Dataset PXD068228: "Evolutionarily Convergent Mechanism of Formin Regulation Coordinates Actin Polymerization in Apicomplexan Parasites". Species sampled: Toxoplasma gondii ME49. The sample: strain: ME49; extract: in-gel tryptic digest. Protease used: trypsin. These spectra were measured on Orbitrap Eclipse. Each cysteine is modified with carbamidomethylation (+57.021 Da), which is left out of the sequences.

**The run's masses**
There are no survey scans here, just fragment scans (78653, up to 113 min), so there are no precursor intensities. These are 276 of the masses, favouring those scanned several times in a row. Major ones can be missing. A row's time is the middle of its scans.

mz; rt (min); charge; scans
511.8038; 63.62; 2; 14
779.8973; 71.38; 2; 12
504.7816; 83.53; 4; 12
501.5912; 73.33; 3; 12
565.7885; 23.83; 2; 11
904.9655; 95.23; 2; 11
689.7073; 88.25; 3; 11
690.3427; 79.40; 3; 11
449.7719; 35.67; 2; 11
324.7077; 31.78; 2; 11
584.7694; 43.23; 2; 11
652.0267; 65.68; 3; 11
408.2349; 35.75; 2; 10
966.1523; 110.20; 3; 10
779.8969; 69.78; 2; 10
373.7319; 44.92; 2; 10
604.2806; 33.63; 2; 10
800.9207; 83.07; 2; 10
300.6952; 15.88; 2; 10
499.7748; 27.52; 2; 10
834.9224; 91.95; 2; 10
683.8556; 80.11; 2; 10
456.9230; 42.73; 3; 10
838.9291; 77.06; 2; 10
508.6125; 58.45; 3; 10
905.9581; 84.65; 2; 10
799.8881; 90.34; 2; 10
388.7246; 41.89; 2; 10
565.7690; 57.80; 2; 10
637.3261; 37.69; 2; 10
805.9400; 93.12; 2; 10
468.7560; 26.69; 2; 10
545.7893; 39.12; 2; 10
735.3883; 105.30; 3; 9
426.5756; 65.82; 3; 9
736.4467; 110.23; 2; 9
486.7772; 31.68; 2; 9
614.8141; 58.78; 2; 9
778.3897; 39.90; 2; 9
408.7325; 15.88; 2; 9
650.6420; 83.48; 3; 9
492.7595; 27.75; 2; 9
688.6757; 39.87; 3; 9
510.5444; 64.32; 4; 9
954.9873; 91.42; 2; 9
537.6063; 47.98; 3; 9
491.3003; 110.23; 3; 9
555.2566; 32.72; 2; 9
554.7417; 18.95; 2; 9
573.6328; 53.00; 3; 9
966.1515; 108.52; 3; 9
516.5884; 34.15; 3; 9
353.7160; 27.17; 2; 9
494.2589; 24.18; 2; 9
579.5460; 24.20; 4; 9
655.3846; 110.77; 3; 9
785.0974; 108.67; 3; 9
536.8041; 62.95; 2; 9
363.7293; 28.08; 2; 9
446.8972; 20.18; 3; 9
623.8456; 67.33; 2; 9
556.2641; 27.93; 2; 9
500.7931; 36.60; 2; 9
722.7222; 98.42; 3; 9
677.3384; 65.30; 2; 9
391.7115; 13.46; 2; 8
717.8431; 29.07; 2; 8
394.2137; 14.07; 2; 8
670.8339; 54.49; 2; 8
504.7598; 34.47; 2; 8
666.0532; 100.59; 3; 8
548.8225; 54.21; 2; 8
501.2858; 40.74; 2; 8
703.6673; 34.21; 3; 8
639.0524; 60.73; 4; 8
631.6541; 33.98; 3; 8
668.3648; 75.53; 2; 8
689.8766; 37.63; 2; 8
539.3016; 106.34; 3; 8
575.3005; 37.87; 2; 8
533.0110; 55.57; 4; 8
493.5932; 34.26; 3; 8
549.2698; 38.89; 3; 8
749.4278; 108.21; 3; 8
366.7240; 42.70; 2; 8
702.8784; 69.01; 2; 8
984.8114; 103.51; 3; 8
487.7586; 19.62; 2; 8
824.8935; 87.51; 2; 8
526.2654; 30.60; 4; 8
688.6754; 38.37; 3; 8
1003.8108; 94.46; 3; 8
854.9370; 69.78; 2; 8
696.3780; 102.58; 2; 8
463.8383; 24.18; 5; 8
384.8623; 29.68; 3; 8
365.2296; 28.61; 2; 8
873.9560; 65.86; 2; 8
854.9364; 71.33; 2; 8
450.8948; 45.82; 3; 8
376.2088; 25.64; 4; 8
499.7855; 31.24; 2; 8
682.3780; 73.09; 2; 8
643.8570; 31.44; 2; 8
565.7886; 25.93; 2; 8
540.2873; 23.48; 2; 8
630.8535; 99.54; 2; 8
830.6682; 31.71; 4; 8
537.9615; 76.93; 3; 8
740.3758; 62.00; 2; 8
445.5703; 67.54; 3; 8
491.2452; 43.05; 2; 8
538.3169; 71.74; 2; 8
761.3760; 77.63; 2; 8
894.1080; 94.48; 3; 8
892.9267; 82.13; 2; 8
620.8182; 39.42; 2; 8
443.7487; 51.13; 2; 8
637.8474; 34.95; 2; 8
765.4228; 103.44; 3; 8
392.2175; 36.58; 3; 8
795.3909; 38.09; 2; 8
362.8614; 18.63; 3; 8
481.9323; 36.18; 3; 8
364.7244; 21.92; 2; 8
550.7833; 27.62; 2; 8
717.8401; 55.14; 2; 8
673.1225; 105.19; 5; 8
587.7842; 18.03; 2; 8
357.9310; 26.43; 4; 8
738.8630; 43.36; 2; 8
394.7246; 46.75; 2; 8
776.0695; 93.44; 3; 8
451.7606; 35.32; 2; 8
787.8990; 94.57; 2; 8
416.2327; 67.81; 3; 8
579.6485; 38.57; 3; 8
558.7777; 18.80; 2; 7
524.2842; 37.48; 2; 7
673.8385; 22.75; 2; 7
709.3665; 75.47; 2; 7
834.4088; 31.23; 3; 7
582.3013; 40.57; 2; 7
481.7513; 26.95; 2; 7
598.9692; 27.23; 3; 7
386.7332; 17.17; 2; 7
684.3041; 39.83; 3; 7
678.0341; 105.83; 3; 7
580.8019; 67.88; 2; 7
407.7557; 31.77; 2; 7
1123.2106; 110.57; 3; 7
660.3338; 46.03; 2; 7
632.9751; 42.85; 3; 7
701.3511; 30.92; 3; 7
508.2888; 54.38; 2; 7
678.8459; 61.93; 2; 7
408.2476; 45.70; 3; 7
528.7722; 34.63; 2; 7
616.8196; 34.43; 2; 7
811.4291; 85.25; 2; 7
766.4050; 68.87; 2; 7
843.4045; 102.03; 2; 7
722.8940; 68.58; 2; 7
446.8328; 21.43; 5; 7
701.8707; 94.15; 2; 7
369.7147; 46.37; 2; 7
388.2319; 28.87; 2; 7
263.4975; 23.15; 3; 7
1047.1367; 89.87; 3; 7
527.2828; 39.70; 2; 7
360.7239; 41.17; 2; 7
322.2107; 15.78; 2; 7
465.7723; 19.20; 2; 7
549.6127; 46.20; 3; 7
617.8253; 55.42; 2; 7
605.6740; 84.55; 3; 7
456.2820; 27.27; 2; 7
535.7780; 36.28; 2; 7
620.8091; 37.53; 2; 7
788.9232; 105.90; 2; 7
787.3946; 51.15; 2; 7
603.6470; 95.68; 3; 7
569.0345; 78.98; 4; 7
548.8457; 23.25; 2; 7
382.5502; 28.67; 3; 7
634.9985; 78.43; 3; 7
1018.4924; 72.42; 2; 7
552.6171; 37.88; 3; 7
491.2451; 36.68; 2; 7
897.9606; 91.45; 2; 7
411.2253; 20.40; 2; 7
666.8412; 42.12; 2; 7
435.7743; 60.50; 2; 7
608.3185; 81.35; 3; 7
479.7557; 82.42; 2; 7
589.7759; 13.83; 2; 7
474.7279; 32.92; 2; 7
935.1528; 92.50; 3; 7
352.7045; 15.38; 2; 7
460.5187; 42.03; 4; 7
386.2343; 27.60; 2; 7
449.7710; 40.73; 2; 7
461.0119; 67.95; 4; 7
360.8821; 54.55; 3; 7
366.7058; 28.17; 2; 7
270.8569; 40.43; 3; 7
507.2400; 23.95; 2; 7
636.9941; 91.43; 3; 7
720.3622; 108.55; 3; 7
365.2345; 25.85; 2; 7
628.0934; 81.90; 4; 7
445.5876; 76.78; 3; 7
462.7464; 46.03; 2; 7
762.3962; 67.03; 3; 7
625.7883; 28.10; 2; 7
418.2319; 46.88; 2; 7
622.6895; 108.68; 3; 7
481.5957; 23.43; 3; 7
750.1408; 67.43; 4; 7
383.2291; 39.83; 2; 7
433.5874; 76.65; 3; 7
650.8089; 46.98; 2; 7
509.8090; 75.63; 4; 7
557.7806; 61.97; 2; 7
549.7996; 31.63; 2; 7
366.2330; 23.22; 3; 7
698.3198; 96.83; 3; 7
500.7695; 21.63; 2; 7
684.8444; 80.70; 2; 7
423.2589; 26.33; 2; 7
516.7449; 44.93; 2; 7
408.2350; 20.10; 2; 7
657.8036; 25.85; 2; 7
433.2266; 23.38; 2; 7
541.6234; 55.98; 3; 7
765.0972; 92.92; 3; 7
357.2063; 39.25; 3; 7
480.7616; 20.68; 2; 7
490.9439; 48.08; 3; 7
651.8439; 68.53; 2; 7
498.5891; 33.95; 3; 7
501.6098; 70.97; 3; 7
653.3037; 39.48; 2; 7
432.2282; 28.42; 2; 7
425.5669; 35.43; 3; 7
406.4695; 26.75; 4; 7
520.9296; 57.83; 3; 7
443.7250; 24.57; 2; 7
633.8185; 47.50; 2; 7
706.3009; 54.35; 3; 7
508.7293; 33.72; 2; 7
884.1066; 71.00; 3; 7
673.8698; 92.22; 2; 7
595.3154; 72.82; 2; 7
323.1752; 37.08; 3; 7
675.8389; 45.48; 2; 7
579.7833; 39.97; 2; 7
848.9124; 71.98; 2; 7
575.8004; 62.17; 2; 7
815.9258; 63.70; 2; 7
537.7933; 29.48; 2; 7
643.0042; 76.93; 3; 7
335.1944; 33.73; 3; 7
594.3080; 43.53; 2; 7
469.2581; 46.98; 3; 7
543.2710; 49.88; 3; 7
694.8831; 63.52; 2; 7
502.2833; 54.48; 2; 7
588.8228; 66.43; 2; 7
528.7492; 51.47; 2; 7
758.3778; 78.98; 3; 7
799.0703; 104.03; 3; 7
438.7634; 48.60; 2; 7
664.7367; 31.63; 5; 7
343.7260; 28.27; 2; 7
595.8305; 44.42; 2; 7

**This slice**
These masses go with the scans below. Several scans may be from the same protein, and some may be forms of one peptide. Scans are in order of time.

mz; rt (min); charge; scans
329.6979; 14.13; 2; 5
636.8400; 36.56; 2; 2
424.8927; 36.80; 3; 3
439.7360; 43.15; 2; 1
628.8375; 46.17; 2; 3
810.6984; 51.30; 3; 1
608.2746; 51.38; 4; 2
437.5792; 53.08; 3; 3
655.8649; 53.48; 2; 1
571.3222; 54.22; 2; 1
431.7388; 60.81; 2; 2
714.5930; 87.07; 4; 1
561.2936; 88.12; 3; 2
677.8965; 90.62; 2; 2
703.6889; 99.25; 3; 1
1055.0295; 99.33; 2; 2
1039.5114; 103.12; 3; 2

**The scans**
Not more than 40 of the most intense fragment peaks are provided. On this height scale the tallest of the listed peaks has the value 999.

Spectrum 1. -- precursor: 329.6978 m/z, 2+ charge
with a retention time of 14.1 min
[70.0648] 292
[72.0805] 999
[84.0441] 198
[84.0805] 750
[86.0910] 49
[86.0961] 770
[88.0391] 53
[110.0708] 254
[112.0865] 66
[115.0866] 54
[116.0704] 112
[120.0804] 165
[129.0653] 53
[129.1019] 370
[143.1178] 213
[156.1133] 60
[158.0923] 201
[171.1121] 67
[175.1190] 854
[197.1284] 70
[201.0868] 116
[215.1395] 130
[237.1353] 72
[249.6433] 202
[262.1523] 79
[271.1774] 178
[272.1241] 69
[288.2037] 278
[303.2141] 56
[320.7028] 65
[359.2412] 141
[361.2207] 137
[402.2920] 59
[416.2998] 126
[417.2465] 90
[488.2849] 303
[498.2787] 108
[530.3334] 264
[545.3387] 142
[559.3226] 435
Annotation: none made
Best match: not identified

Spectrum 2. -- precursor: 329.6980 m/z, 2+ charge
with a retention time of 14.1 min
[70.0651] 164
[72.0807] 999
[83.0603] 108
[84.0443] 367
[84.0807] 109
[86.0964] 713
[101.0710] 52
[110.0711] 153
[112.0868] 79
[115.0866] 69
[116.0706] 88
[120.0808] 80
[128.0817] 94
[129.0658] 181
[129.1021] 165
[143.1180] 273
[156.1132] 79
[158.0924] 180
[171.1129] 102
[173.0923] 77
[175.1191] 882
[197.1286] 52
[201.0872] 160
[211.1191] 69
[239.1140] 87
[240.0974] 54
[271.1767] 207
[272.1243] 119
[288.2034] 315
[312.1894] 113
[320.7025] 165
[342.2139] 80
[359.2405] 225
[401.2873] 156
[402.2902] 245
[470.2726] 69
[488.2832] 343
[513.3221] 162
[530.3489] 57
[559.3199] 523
Annotation: none made
Best match: none found

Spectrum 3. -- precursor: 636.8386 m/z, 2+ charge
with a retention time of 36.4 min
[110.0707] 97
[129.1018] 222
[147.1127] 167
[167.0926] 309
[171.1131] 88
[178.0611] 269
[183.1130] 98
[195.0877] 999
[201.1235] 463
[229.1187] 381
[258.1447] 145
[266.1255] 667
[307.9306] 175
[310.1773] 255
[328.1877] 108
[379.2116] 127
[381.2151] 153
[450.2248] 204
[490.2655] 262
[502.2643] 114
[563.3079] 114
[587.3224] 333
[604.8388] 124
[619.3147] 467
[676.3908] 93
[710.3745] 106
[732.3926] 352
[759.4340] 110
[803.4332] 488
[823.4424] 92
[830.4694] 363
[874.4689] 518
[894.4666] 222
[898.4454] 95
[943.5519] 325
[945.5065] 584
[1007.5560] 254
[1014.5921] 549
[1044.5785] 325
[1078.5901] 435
Annotation:
- b2, 195.0877
- b3, 266.1255
- y10-CH4SO, 1014.5921
- y10, 1078.5901
- y8-CH4SO, 830.4694
- y9-CH4SO, 943.5519
- a2, 167.0926
- b10-H2O++, 490.2655
- y9, 1007.5560
- y1-H2O, 129.1018
- y8, 894.4666
- y4, 450.2248
- y1, 147.1127
- y2-H2O, 258.1447
- b4, 379.2116
- parent-CH4SO++, 604.8388
- y5, 563.3079
- y7-CH4SO, 759.4340
- b7, 710.3745
- imm H, 110.0707
- y6, 676.3908
- b8, 823.4424
Best match: GHAIAM[+15.9949]LLSSEK
Posterior probability: 90%
Also possible: nothing close
Likely also present: EVVAAALESQQK (2+, m/z 636.84): b2 229.1187, b3 328.1877, y6 732.3926, y7 803.4332, y8 874.4689, y9 945.5065, y10 1044.5785

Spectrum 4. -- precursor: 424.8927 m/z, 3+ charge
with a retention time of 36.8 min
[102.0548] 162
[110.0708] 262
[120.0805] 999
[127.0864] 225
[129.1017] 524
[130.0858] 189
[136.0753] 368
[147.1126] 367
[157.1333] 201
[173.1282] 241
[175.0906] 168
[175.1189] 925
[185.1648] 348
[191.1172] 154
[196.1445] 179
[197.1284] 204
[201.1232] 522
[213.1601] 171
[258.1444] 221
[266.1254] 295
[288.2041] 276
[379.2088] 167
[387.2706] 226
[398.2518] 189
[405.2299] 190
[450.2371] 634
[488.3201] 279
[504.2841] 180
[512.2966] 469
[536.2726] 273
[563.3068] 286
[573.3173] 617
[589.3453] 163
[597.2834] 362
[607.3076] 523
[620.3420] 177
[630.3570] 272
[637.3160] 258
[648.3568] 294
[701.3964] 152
Same neutral mass as scan 3, in a different charge state and at about the same time. Shared peaks include that scan's b3, b4, y1 and y5.
Annotation:
- b5, 450.2371
- y1-H2O, 129.1017
- y1, 147.1126
- b6, 597.2834
- b3, 266.1254
- y5, 563.3068
- imm H, 110.0708
- y2-H2O, 258.1444
- y1-NH3, 130.0858
- y9++, 504.2841
- b4, 379.2088
- imm E, 102.0548
Best match: GHAIAM[+15.9949]LLSSEK
Posterior probability: 99%
Also possible: nothing close

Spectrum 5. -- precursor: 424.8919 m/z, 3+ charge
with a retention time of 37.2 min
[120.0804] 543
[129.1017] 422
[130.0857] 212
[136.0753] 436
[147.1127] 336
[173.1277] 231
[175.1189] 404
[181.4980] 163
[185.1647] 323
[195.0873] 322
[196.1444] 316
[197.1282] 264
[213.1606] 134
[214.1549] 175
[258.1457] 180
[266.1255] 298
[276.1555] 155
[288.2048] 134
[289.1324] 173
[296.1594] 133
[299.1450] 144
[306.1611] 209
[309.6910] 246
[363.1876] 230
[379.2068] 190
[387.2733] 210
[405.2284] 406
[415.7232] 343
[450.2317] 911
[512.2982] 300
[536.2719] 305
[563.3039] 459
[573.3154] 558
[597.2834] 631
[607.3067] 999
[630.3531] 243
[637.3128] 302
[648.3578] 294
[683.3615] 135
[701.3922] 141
The same precursor as scan 4 and at about the same time. The peaks in common include scan 4's b3, b4, b6, y1 and y5.
Annotation:
- b6, 597.2834
- y5, 563.3039
- y1-H2O, 129.1017
- y1, 147.1127
- b2, 195.0873
- b3, 266.1255
- y3, 363.1876
- y1-NH3, 130.0857
- b4, 379.2068
- y2-H2O, 258.1457
- y2, 276.1555
- b6++, 299.1450
Best match: GHAIAM[+15.9949]LLSSEK
Posterior probability: 99%
Also possible: nothing close

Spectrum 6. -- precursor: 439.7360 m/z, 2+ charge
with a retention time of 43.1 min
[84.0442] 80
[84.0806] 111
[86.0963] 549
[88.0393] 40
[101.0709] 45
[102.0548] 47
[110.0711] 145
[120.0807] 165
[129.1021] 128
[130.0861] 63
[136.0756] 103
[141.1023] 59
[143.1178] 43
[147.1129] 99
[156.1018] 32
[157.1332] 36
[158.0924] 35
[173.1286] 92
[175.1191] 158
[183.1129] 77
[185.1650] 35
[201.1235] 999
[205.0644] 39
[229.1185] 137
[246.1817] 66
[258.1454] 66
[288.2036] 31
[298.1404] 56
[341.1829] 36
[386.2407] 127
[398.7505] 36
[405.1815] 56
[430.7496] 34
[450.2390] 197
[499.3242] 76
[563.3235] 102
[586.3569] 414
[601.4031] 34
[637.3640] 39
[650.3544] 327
Annotation:
- a2, 201.1235
- imm L/I, 86.0963
- y6-CH4SO, 586.3569
- y6, 650.3544
- y4, 450.2390
- b2, 229.1185
- y1-H2O, 129.1021
- y4-CH4SO, 386.2407
- imm K-NH3, 84.0806
- y5, 563.3235
- y1, 147.1129
- y5-CH4SO, 499.3242
- y2, 246.1817
- internal-SLG, 258.1454
- y1-NH3, 130.0861
- b3-H2O, 298.1404
- internal-SLGM[+15.9949], 405.1815
- a1, 88.0393
- internal-GM[+15.9949], 205.0644
Best match: DLSLGM[+15.9949]VK
Posterior probability: 99%
Also possible: nothing close

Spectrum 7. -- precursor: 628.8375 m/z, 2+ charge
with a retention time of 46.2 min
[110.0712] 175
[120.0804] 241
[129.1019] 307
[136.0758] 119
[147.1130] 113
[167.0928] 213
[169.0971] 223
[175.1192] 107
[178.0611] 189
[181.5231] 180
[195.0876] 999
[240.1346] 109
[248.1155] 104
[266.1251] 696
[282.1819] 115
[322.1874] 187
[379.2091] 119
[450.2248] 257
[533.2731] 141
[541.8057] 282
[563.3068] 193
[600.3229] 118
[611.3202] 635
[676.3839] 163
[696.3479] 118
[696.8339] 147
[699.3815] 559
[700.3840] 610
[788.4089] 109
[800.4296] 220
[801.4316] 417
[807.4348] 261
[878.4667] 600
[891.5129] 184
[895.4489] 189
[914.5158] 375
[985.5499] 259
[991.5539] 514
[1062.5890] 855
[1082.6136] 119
Compared with scan 5, the neutral mass is about 15.99 Da lighter. Recurring here: scan 5's b2, b3, b4, y1 and y5.
Annotation:
- b2, 195.0876
- y10, 1062.5890
- b3, 266.1251
- y8, 878.4667
- y9, 991.5539
- y1-H2O, 129.1019
- y7, 807.4348
- y4, 450.2248
- a2, 167.0928
- y5, 563.3068
- internal-HAI, 322.1874
- imm H, 110.0712
- y6, 676.3839
- b4, 379.2091
- y11++, 600.3229
- y1, 147.1130
- b3-H2O, 248.1155
Best match: GHAIAMLLSSEK
Posterior probability: 99%
Also possible: nothing close

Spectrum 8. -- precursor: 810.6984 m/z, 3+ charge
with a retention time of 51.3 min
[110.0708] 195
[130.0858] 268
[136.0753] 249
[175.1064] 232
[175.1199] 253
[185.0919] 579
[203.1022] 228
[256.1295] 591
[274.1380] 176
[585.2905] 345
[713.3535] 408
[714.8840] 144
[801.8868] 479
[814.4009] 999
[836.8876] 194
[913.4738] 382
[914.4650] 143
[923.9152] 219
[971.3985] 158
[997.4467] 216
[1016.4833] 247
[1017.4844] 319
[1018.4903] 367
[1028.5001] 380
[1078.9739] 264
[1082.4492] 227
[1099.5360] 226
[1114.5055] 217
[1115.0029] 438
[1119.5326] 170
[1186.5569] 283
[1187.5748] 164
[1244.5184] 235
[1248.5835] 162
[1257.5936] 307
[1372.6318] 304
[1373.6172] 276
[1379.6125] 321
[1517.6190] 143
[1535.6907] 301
Annotation:
- y6, 814.4009
- b3-H2O, 256.1295
- b2-H2O, 185.0919
- y19++ M+1, 1115.0029
- y5, 713.3535
- y7, 913.4738
- y8, 1028.5001
- y4, 585.2905
- y11, 1257.5936
- y12, 1372.6318
- y13, 1535.6907
- y10, 1186.5569
- y18++, 1078.9739
- y1, 175.1199
- imm Y, 136.0753
- b11, 1244.5184
- a2, 175.1064
- b2, 203.1022
- y9, 1099.5360
- y16++, 923.9152
- y19++, 1114.5055
- y17++, 997.4467
- imm H, 110.0708
- y14++, 836.8876
- b3, 274.1380
- b14, 1517.6190
Best match: TTAYFSSHYDASADVTQCHIR
Posterior probability: 99%
Also possible: nothing close

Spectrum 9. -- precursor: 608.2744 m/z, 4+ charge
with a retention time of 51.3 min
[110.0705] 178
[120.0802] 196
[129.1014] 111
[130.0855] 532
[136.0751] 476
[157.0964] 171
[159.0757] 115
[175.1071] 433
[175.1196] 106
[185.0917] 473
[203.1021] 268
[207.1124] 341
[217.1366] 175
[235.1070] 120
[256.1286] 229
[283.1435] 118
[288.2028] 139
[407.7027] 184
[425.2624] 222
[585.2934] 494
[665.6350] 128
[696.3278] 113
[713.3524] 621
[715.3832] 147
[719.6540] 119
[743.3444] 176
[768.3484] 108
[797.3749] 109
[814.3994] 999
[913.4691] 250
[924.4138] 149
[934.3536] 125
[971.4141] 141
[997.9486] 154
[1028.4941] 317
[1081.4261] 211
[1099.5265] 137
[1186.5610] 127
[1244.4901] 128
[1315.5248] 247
Same neutral mass as scan 8, in a different charge state and at about the same time. Recurring here: that scan's y1, y4, y5, y6, y7, y8, y9 and y10.
Annotation:
- y6, 814.3994
- y5, 713.3524
- y4, 585.2934
- imm Y, 136.0751
- b2-H2O, 185.0917
- a2, 175.1071
- internal-AY-CO, 207.1124
- y8, 1028.4941
- b2, 203.1021
- y7, 913.4691
- b3-H2O, 256.1286
- y3, 425.2624
- imm F, 120.0802
- y6++, 407.7027
- imm H, 110.0705
- y2, 288.2028
- y9, 1099.5265
- y10, 1186.5610
- internal-AY, 235.1070
- y18+++, 719.6540
- internal-AS, 159.0757
- y5-NH3, 696.3278
- y6-NH3, 797.3749
- y13++, 768.3484
- y1, 175.1196
Best match: TTAYFSSHYDASADVTQCHIR
Posterior probability: 99%
Also possible: nothing close

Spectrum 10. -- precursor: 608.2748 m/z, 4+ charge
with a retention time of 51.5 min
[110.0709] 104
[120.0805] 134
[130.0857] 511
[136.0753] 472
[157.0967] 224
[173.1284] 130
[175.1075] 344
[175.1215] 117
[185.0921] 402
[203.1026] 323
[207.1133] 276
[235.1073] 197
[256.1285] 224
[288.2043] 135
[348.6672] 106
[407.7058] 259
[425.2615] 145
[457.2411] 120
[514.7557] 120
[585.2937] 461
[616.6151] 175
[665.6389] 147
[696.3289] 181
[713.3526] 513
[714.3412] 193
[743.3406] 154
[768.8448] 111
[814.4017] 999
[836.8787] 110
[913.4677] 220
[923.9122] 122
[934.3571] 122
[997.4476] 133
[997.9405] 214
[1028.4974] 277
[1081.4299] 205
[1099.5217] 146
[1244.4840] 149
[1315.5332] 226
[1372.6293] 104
Same precursor as scan 9 and at about the same time. Recurring here: that scan's y3, y4, y5, y6, y6++, y7, y8 and y9.
Annotation:
- y6, 814.4017
- y5, 713.3526
- imm Y, 136.0753
- y4, 585.2937
- b2-H2O, 185.0921
- a2, 175.1075
- b2, 203.1026
- y8, 1028.4974
- internal-AY-CO, 207.1133
- y6++, 407.7058
- b3-H2O, 256.1285
- y7, 913.4677
- y17++ M+1, 997.9405
- internal-AY, 235.1073
- y5-NH3, 696.3289
- y19+++, 743.3406
- y9, 1099.5217
- y3, 425.2615
- y2, 288.2043
- imm F, 120.0805
- y17++, 997.4476
- y16++, 923.9122
- y7++, 457.2411
- y8++, 514.7557
- y1, 175.1215
- y14++, 836.8787
- y5-NH3++, 348.6672
- imm H, 110.0709
- y12, 1372.6293
Best match: TTAYFSSHYDASADVTQCHIR
Posterior probability: 99%
Also possible: nothing close

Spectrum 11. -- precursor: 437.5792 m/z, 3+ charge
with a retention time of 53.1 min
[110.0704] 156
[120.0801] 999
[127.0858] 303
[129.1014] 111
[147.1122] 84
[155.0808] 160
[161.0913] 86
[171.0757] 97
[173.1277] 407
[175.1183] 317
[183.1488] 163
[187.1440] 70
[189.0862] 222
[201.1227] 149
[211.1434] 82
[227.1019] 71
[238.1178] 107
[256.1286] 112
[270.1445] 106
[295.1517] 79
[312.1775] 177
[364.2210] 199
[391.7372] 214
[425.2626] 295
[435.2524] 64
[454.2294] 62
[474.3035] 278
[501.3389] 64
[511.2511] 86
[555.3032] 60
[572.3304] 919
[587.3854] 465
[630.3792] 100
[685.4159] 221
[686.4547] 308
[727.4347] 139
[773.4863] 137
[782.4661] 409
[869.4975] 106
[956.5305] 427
Annotation:
- imm F, 120.0801
- y4, 572.3304
- y8, 956.5305
- y6, 782.4661
- internal-TV-CO, 173.1277
- y1, 175.1183
- a2, 127.0858
- y3, 425.2626
- y5, 685.4159
- y6++, 391.7372
- y2, 312.1775
- internal-PI-CO, 183.1488
- b2, 155.0808
- imm H, 110.0704
- internal-TV, 201.1227
- b3, 256.1286
- b3-H2O, 238.1178
- y7, 869.4975
- b6-H2O, 511.2511
- internal-PI, 211.1434
- y2-NH3, 295.1517
- y7++, 435.2524
- y4-NH3, 555.3032
Best match: GPTVSSPIFLHR
Posterior probability: 99%
Also possible: nothing close

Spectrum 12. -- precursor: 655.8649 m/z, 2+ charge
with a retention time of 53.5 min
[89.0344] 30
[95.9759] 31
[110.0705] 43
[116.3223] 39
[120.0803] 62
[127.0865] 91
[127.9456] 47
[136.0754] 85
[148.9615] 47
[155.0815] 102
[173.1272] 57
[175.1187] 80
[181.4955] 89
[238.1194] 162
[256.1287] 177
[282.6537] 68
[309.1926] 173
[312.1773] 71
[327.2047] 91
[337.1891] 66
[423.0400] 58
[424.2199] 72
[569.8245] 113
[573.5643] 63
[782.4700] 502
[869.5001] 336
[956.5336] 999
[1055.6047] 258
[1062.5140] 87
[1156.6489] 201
Same neutral mass as scan 11, in a different charge state and at about the same time. Shared peaks include scan 11's b2, b3, y1, y2, y6, y7 and y8.
Annotation:
- y8, 956.5336
- y6, 782.4700
- y7, 869.5001
- y9, 1055.6047
- y10, 1156.6489
- b3, 256.1287
- b3-H2O, 238.1194
- y10-H2O++, 569.8245
- b2, 155.0815
- a2, 127.0865
- y1, 175.1187
- b5-H2O, 424.2199
- y2, 312.1773
- b4-H2O, 337.1891
- imm F, 120.0803
- imm H, 110.0705
Best match: GPTVSSPIFLHR
Posterior probability: 99%
Also possible: nothing close

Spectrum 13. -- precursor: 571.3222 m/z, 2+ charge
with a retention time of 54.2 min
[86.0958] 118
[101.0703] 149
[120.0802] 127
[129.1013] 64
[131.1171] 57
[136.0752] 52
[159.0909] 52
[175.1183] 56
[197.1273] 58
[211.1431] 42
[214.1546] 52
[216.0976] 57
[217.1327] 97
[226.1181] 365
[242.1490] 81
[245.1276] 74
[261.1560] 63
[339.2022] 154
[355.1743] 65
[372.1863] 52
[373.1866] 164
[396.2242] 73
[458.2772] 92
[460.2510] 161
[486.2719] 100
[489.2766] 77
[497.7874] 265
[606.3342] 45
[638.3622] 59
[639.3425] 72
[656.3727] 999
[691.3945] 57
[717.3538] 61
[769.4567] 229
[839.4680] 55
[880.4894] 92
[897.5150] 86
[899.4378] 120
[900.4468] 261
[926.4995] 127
Annotation:
- y6, 656.3727
- internal-PQ, 226.1181
- y9++, 497.7874
- y7, 769.4567
- b3, 373.1866
- y4, 460.2510
- internal-PQI, 339.2022
- imm Q, 101.0703
- imm F, 120.0802
- imm L/I, 86.0958
- b4, 486.2719
- a2, 217.1327
- y8-NH3, 880.4894
- a4, 458.2772
- y8, 897.5150
- internal-QI, 242.1490
- y9-NH3++, 489.2766
- b2, 245.1276
- internal-PVAQ, 396.2242
- y6-NH3, 639.3425
- b3-H2O, 355.1743
- y1-H2O, 129.1013
- y2, 261.1560
- internal-PV, 197.1273
- internal-QI-CO, 214.1546
- y3-NH3, 372.1863
- internal-IP, 211.1431
Best match: FPQIPVAQNK
Posterior probability: 99%
Also possible: nothing close

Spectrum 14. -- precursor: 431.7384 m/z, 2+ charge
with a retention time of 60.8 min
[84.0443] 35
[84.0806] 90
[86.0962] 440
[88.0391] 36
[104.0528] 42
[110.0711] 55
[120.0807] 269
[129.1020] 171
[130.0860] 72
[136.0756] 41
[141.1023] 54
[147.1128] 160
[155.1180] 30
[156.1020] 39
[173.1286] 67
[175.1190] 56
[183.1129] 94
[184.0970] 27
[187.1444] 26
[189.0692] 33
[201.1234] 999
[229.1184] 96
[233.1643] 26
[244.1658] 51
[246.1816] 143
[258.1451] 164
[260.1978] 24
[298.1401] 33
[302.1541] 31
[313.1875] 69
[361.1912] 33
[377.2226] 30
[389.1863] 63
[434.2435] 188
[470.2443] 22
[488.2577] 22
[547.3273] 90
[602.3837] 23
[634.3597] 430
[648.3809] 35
Compared with scan 6, the neutral mass is about 16.00 Da lighter. Recurring here: scan 6's b2, y1 and y2. Moved by the same mass: scan 6's y4 to 434.2435, y5 to 547.3273, y6 to 634.3597.
Annotation:
- a2, 201.1234
- imm L/I, 86.0962
- y6, 634.3597
- y4, 434.2435
- y1-H2O, 129.1020
- internal-SLG, 258.1451
- y1, 147.1128
- y2, 246.1816
- b2, 229.1184
- imm K-NH3, 84.0806
- y5, 547.3273
- y1-NH3, 130.0860
- internal-SLGM, 389.1863
- imm M, 104.0528
- a1, 88.0391
- internal-GM, 189.0692
- b3-H2O, 298.1401
- internal-LGM, 302.1541
- y3, 377.2226
Best match: DLSLGMVK
Posterior probability: 99%
Also possible: nothing close

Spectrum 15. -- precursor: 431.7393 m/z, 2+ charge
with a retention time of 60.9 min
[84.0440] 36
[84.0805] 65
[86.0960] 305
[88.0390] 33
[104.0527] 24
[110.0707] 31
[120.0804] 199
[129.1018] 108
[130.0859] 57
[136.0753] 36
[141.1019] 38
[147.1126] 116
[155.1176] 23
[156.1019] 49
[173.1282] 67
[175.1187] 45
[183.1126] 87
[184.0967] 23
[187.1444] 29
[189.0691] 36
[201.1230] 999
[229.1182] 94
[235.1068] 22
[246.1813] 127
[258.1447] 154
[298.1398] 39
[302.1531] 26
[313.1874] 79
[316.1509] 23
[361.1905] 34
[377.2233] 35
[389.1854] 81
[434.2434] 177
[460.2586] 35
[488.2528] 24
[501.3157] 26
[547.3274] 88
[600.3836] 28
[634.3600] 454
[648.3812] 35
Same precursor as scan 14 and at about the same time. Shared peaks include that scan's b2, y1, y2, y3, y4, y5 and y6.
Annotation:
- a2, 201.1230
- y6, 634.3600
- imm L/I, 86.0960
- y4, 434.2434
- internal-SLG, 258.1447
- y2, 246.1813
- y1, 147.1126
- y1-H2O, 129.1018
- b2, 229.1182
- y5, 547.3274
- internal-SLGM, 389.1854
- imm K-NH3, 84.0805
- y1-NH3, 130.0859
- b3-H2O, 298.1398
- internal-GM, 189.0691
- y3, 377.2233
- a1, 88.0390
- internal-LGM, 302.1531
- imm M, 104.0527
- b3, 316.1509
Best match: DLSLGMVK
Posterior probability: 99%
Also possible: nothing close

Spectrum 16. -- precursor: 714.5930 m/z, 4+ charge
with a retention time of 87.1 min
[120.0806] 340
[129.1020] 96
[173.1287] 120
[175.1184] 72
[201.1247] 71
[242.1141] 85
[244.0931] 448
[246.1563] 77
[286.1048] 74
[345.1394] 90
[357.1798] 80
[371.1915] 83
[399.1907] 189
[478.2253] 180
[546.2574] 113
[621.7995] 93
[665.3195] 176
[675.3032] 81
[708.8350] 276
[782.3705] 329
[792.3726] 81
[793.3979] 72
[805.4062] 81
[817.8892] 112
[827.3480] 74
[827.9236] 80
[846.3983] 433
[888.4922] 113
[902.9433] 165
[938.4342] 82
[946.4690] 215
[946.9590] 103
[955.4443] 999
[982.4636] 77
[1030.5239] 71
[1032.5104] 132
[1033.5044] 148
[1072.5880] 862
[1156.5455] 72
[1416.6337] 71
Annotation:
- y7, 955.4443
- y15++, 846.3983
- imm F, 120.0806
- y13++, 782.3705
- y12++, 708.8350
- y17++, 946.4690
- b4-H2O, 399.1907
- y7++, 478.2253
- y11++, 665.3195
- y16++, 902.9433
- b10-H2O, 1033.5044
- y19++, 1032.5104
- internal-SL-CO, 173.1287
- b5-H2O, 546.2574
- y14++, 817.8892
- y1-H2O, 129.1020
- y10++, 621.7995
- y7-NH3, 938.4342
- b7, 792.3726
- b6-H2O, 675.3032
- b3-H2O, 286.1048
- y12, 1416.6337
- internal-SL, 201.1247
Best match: ESSLFEVTASLGAFSSSTVPCEEHRK
Posterior probability: 90%
Also possible: nothing close

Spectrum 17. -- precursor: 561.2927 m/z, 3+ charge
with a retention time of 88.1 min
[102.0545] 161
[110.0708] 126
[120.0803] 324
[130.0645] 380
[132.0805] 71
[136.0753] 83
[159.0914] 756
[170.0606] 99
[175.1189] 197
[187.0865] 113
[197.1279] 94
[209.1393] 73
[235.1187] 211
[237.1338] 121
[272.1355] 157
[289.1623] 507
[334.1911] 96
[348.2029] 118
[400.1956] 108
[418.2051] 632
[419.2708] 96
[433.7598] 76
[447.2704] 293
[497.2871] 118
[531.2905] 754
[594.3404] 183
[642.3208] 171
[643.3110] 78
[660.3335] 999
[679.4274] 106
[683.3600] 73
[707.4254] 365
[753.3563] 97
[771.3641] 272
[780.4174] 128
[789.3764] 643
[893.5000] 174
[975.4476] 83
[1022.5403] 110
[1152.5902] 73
Annotation:
- y5, 660.3335
- imm W, 159.0914
- y4, 531.2905
- y6, 789.3764
- y3, 418.2051
- y2, 289.1623
- b6, 707.4254
- imm F, 120.0803
- b4, 447.2704
- y6-H2O, 771.3641
- internal-PH, 235.1187
- y1, 175.1189
- internal-PHVLF, 594.3404
- b7, 893.5000
- y5-H2O, 642.3208
- imm E, 102.0545
- y2-NH3, 272.1355
- internal-PHVLFW, 780.4174
- imm H, 110.0708
- internal-HV, 237.1338
- b3, 348.2029
- internal-HVLF, 497.2871
- b8, 1022.5403
- y3-H2O, 400.1956
- a6, 679.4274
- y7, 975.4476
- y5-NH3, 643.3110
- internal-HV-CO, 209.1393
Best match: LPHVLFWEELENR
Posterior probability: 98%
Also possible: nothing close

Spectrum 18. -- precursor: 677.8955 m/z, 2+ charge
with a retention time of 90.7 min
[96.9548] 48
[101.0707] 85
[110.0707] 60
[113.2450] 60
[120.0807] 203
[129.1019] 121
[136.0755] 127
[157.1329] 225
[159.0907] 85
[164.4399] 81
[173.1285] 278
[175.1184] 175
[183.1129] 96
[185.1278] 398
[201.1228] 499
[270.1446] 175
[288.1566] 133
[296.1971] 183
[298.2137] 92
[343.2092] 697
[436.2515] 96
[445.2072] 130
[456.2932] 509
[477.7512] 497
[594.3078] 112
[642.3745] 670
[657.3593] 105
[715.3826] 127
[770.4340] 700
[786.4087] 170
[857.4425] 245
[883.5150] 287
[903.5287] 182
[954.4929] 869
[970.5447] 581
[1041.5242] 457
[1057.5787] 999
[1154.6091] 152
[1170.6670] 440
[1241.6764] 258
Annotation:
- y9, 1057.5787
- y6, 770.4340
- y3, 343.2092
- y5, 642.3745
- y8, 970.5447
- y4, 456.2932
- internal-LS, 201.1228
- y10, 1170.6670
- b2, 185.1278
- y7, 883.5150
- internal-LS-CO, 173.1285
- y11, 1241.6764
- a2, 157.1329
- y1, 175.1184
- internal-LSS-H2O, 270.1446
- internal-LSS, 288.1566
- internal-LS-H2O, 183.1129
- b3, 298.2137
- imm Q, 101.0707
- imm W, 159.0907
Best match: LALSSLQWLPAR
Posterior probability: 99%
Also possible: nothing close

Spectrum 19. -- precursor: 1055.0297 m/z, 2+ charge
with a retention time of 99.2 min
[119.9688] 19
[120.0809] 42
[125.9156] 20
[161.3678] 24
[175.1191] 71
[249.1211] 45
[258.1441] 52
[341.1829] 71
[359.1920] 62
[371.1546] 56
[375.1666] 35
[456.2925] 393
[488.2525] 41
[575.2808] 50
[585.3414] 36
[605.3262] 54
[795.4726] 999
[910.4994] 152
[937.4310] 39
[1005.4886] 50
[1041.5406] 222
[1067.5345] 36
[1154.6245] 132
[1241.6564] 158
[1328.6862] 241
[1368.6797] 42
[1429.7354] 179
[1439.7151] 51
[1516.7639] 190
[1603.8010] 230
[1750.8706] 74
Annotation:
- y7, 795.4726
- y4, 456.2925
- y12, 1328.6862
- y15, 1603.8010
- y9, 1041.5406
- y14, 1516.7639
- y13, 1429.7354
- y11, 1241.6564
- y8, 910.4994
- y10, 1154.6245
- y16, 1750.8706
- y1, 175.1191
- b4-H2O, 341.1829
- b4, 359.1920
- b3, 258.1441
- b6-H2O, 575.2808
- internal-TF, 249.1211
- imm F, 120.0809
- b5-H2O, 488.2525
- b10-H2O, 937.4310
- y5, 585.3414
Best match: SGLTFSSTSSLMDPLEPIAR
Posterior probability: 99%
Also possible: nothing close

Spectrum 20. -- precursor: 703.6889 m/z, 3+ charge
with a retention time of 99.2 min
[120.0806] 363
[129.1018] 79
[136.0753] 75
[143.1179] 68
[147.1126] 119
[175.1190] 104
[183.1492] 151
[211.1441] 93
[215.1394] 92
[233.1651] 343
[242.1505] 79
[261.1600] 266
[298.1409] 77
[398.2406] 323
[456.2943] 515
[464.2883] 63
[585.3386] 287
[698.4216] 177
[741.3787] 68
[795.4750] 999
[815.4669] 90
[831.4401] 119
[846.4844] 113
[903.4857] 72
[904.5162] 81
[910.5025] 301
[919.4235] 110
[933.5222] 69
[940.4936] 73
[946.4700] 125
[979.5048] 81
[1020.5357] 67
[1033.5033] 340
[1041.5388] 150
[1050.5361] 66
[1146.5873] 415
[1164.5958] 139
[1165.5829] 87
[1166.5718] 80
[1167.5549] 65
Same neutral mass as scan 19, at another charge and at about the same time. The peaks in common include scan 19's y1, y4, y5, y7, y8 and y9.
Annotation:
- y7, 795.4750
- y4, 456.2943
- imm F, 120.0806
- y7++, 398.2406
- y8, 910.5025
- y5, 585.3386
- y6, 698.4216
- internal-PL-CO, 183.1492
- y9, 1041.5388
- y1, 175.1190
- internal-PL, 211.1441
- internal-LT, 215.1394
Best match: SGLTFSSTSSLMDPLEPIAR
Posterior probability: 90%
Also possible: nothing close

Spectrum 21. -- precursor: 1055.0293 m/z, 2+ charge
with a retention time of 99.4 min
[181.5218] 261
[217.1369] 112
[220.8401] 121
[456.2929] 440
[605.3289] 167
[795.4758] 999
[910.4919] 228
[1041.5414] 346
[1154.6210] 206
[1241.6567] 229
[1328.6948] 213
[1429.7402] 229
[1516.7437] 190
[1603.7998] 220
The same precursor as scan 19 and at about the same time. Shared peaks include scan 19's y8, y9, y10, y11, y12, y13, y14 and y15.
Annotation:
- y7, 795.4758
- y4, 456.2929
- y9, 1041.5414
- y13, 1429.7402
- y11, 1241.6567
- y8, 910.4919
- y15, 1603.7998
- y12, 1328.6948
- y10, 1154.6210
- y14, 1516.7437
Best match: SGLTFSSTSSLMDPLEPIAR
Posterior probability: 99%
Also possible: nothing close

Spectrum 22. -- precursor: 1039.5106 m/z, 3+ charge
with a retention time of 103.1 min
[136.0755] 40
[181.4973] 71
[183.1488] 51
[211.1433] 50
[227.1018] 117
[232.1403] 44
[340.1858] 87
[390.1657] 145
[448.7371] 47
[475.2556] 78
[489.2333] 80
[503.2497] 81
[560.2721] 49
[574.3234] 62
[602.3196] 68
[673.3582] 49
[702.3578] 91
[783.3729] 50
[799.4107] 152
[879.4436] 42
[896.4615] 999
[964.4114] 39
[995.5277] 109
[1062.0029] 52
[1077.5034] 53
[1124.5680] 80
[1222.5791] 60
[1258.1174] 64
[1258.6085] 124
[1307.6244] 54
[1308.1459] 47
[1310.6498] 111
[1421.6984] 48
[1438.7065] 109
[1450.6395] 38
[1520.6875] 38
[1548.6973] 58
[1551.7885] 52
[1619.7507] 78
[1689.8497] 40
Annotation:
- y8, 896.4615
- y7, 799.4107
- internal-PEY, 390.1657
- y22++ M+1, 1258.6085
- internal-PE, 227.1018
- y11, 1310.6498
- y12, 1438.7065
- y9, 995.5277
- y6, 702.3578
- b3, 340.1858
- b4, 503.2497
- y10, 1124.5680
- internal-PEYV, 489.2333
- a4, 475.2556
- b5, 602.3196
- y22++, 1258.1174
- a5, 574.3234
- y21++, 1222.5791
- y23++, 1307.6244
- y18++, 1062.0029
- y13, 1551.7885
- a2, 183.1488
- b2, 211.1433
- b14++, 783.3729
- internal-PEYVA, 560.2721
- b6, 673.3582
- y12-NH3, 1421.6984
- y8++, 448.7371
- y2, 232.1403
- y8-NH3, 879.4436
- imm Y, 136.0755
Best match: LPEYVAGTYYAAEHIQWEVPPPPFEGR
Posterior probability: 99%
Also possible: nothing close

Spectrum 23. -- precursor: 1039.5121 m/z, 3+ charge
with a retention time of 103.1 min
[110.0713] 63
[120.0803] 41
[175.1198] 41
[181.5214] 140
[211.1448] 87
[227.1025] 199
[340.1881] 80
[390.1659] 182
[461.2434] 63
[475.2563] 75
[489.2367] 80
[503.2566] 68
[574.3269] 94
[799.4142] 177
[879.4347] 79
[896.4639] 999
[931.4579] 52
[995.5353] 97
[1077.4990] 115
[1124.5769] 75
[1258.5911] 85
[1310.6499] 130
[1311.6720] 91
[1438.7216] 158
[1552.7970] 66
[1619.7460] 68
The same precursor as scan 22 and at about the same time. The peaks in common include scan 22's b3, b4, y7, y8, y9, y10, y11 and y12.
Annotation:
- y8, 896.4639
- internal-PE, 227.1025
- internal-PEY, 390.1659
- y7, 799.4142
- y12, 1438.7216
- y11, 1310.6499
- y9, 995.5353
- b2, 211.1448
- internal-PEYV, 489.2367
- b3, 340.1881
- y8-NH3, 879.4347
- a4, 475.2563
- y10, 1124.5769
- b4, 503.2566
- imm H, 110.0713
- imm F, 120.0803
- y1, 175.1198
Best match: LPEYVAGTYYAAEHIQWEVPPPPFEGR
Posterior probability: 90%
Also possible: nothing close

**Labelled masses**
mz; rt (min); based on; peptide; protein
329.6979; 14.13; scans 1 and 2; not assigned; -
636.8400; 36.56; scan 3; GHAIAM[+15.9949]LLSSEK; Peptidase, M28 family protein (S8F0T7)
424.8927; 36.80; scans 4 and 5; GHAIAM[+15.9949]LLSSEK; Peptidase, M28 family protein (S8F0T7)
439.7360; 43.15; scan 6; DLSLGM[+15.9949]VK; Peptidase, M28 family protein (S8F0T7)
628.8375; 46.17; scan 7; GHAIAMLLSSEK; Peptidase, M28 family protein (S8F0T7)
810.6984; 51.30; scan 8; TTAYFSSHYDASADVTQCHIR; Peptidase, M28 family protein (S8F0T7)
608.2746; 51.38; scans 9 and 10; TTAYFSSHYDASADVTQCHIR; Peptidase, M28 family protein (S8F0T7)
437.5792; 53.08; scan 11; GPTVSSPIFLHR; Peptidase, M28 family protein (S8F0T7)
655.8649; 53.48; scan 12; GPTVSSPIFLHR; Peptidase, M28 family protein (S8F0T7)
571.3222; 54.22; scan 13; FPQIPVAQNK; Peptidase, M28 family protein (S8F0T7)
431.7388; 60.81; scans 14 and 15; DLSLGMVK; Peptidase, M28 family protein (S8F0T7)
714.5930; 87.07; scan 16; ESSLFEVTASLGAFSSSTVPCEEHRK; Peptidase, M28 family protein (S8F0T7)
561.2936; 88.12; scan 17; LPHVLFWEELENR; Peptidase, M28 family protein (S8F0T7)
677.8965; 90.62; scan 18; LALSSLQWLPAR; Na+/H+ exchanger NHE3 (S8EVC3)
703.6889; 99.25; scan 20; SGLTFSSTSSLMDPLEPIAR; Peptidase, M28 family protein (S8F0T7)
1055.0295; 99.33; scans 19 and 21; SGLTFSSTSSLMDPLEPIAR; Peptidase, M28 family protein (S8F0T7)
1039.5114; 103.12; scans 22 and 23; LPEYVAGTYYAAEHIQWEVPPPPFEGR; Peptidase, M28 family protein (S8F0T7)

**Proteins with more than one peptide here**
- Scans 3, 4, 5, 6, 7, 8, 9, 10, 11, 12, 13, 14, 15, 16, 17, 19, 20, 21, 22 and 23: 9 peptides of Peptidase, M28 family protein (TGME49_225850, S8F0T7). These scans cover residues 1266-1273, 1295-1316, 1346-1378, 1437-1456, 1459-1484 and 1509-1548 of its 1555 residues.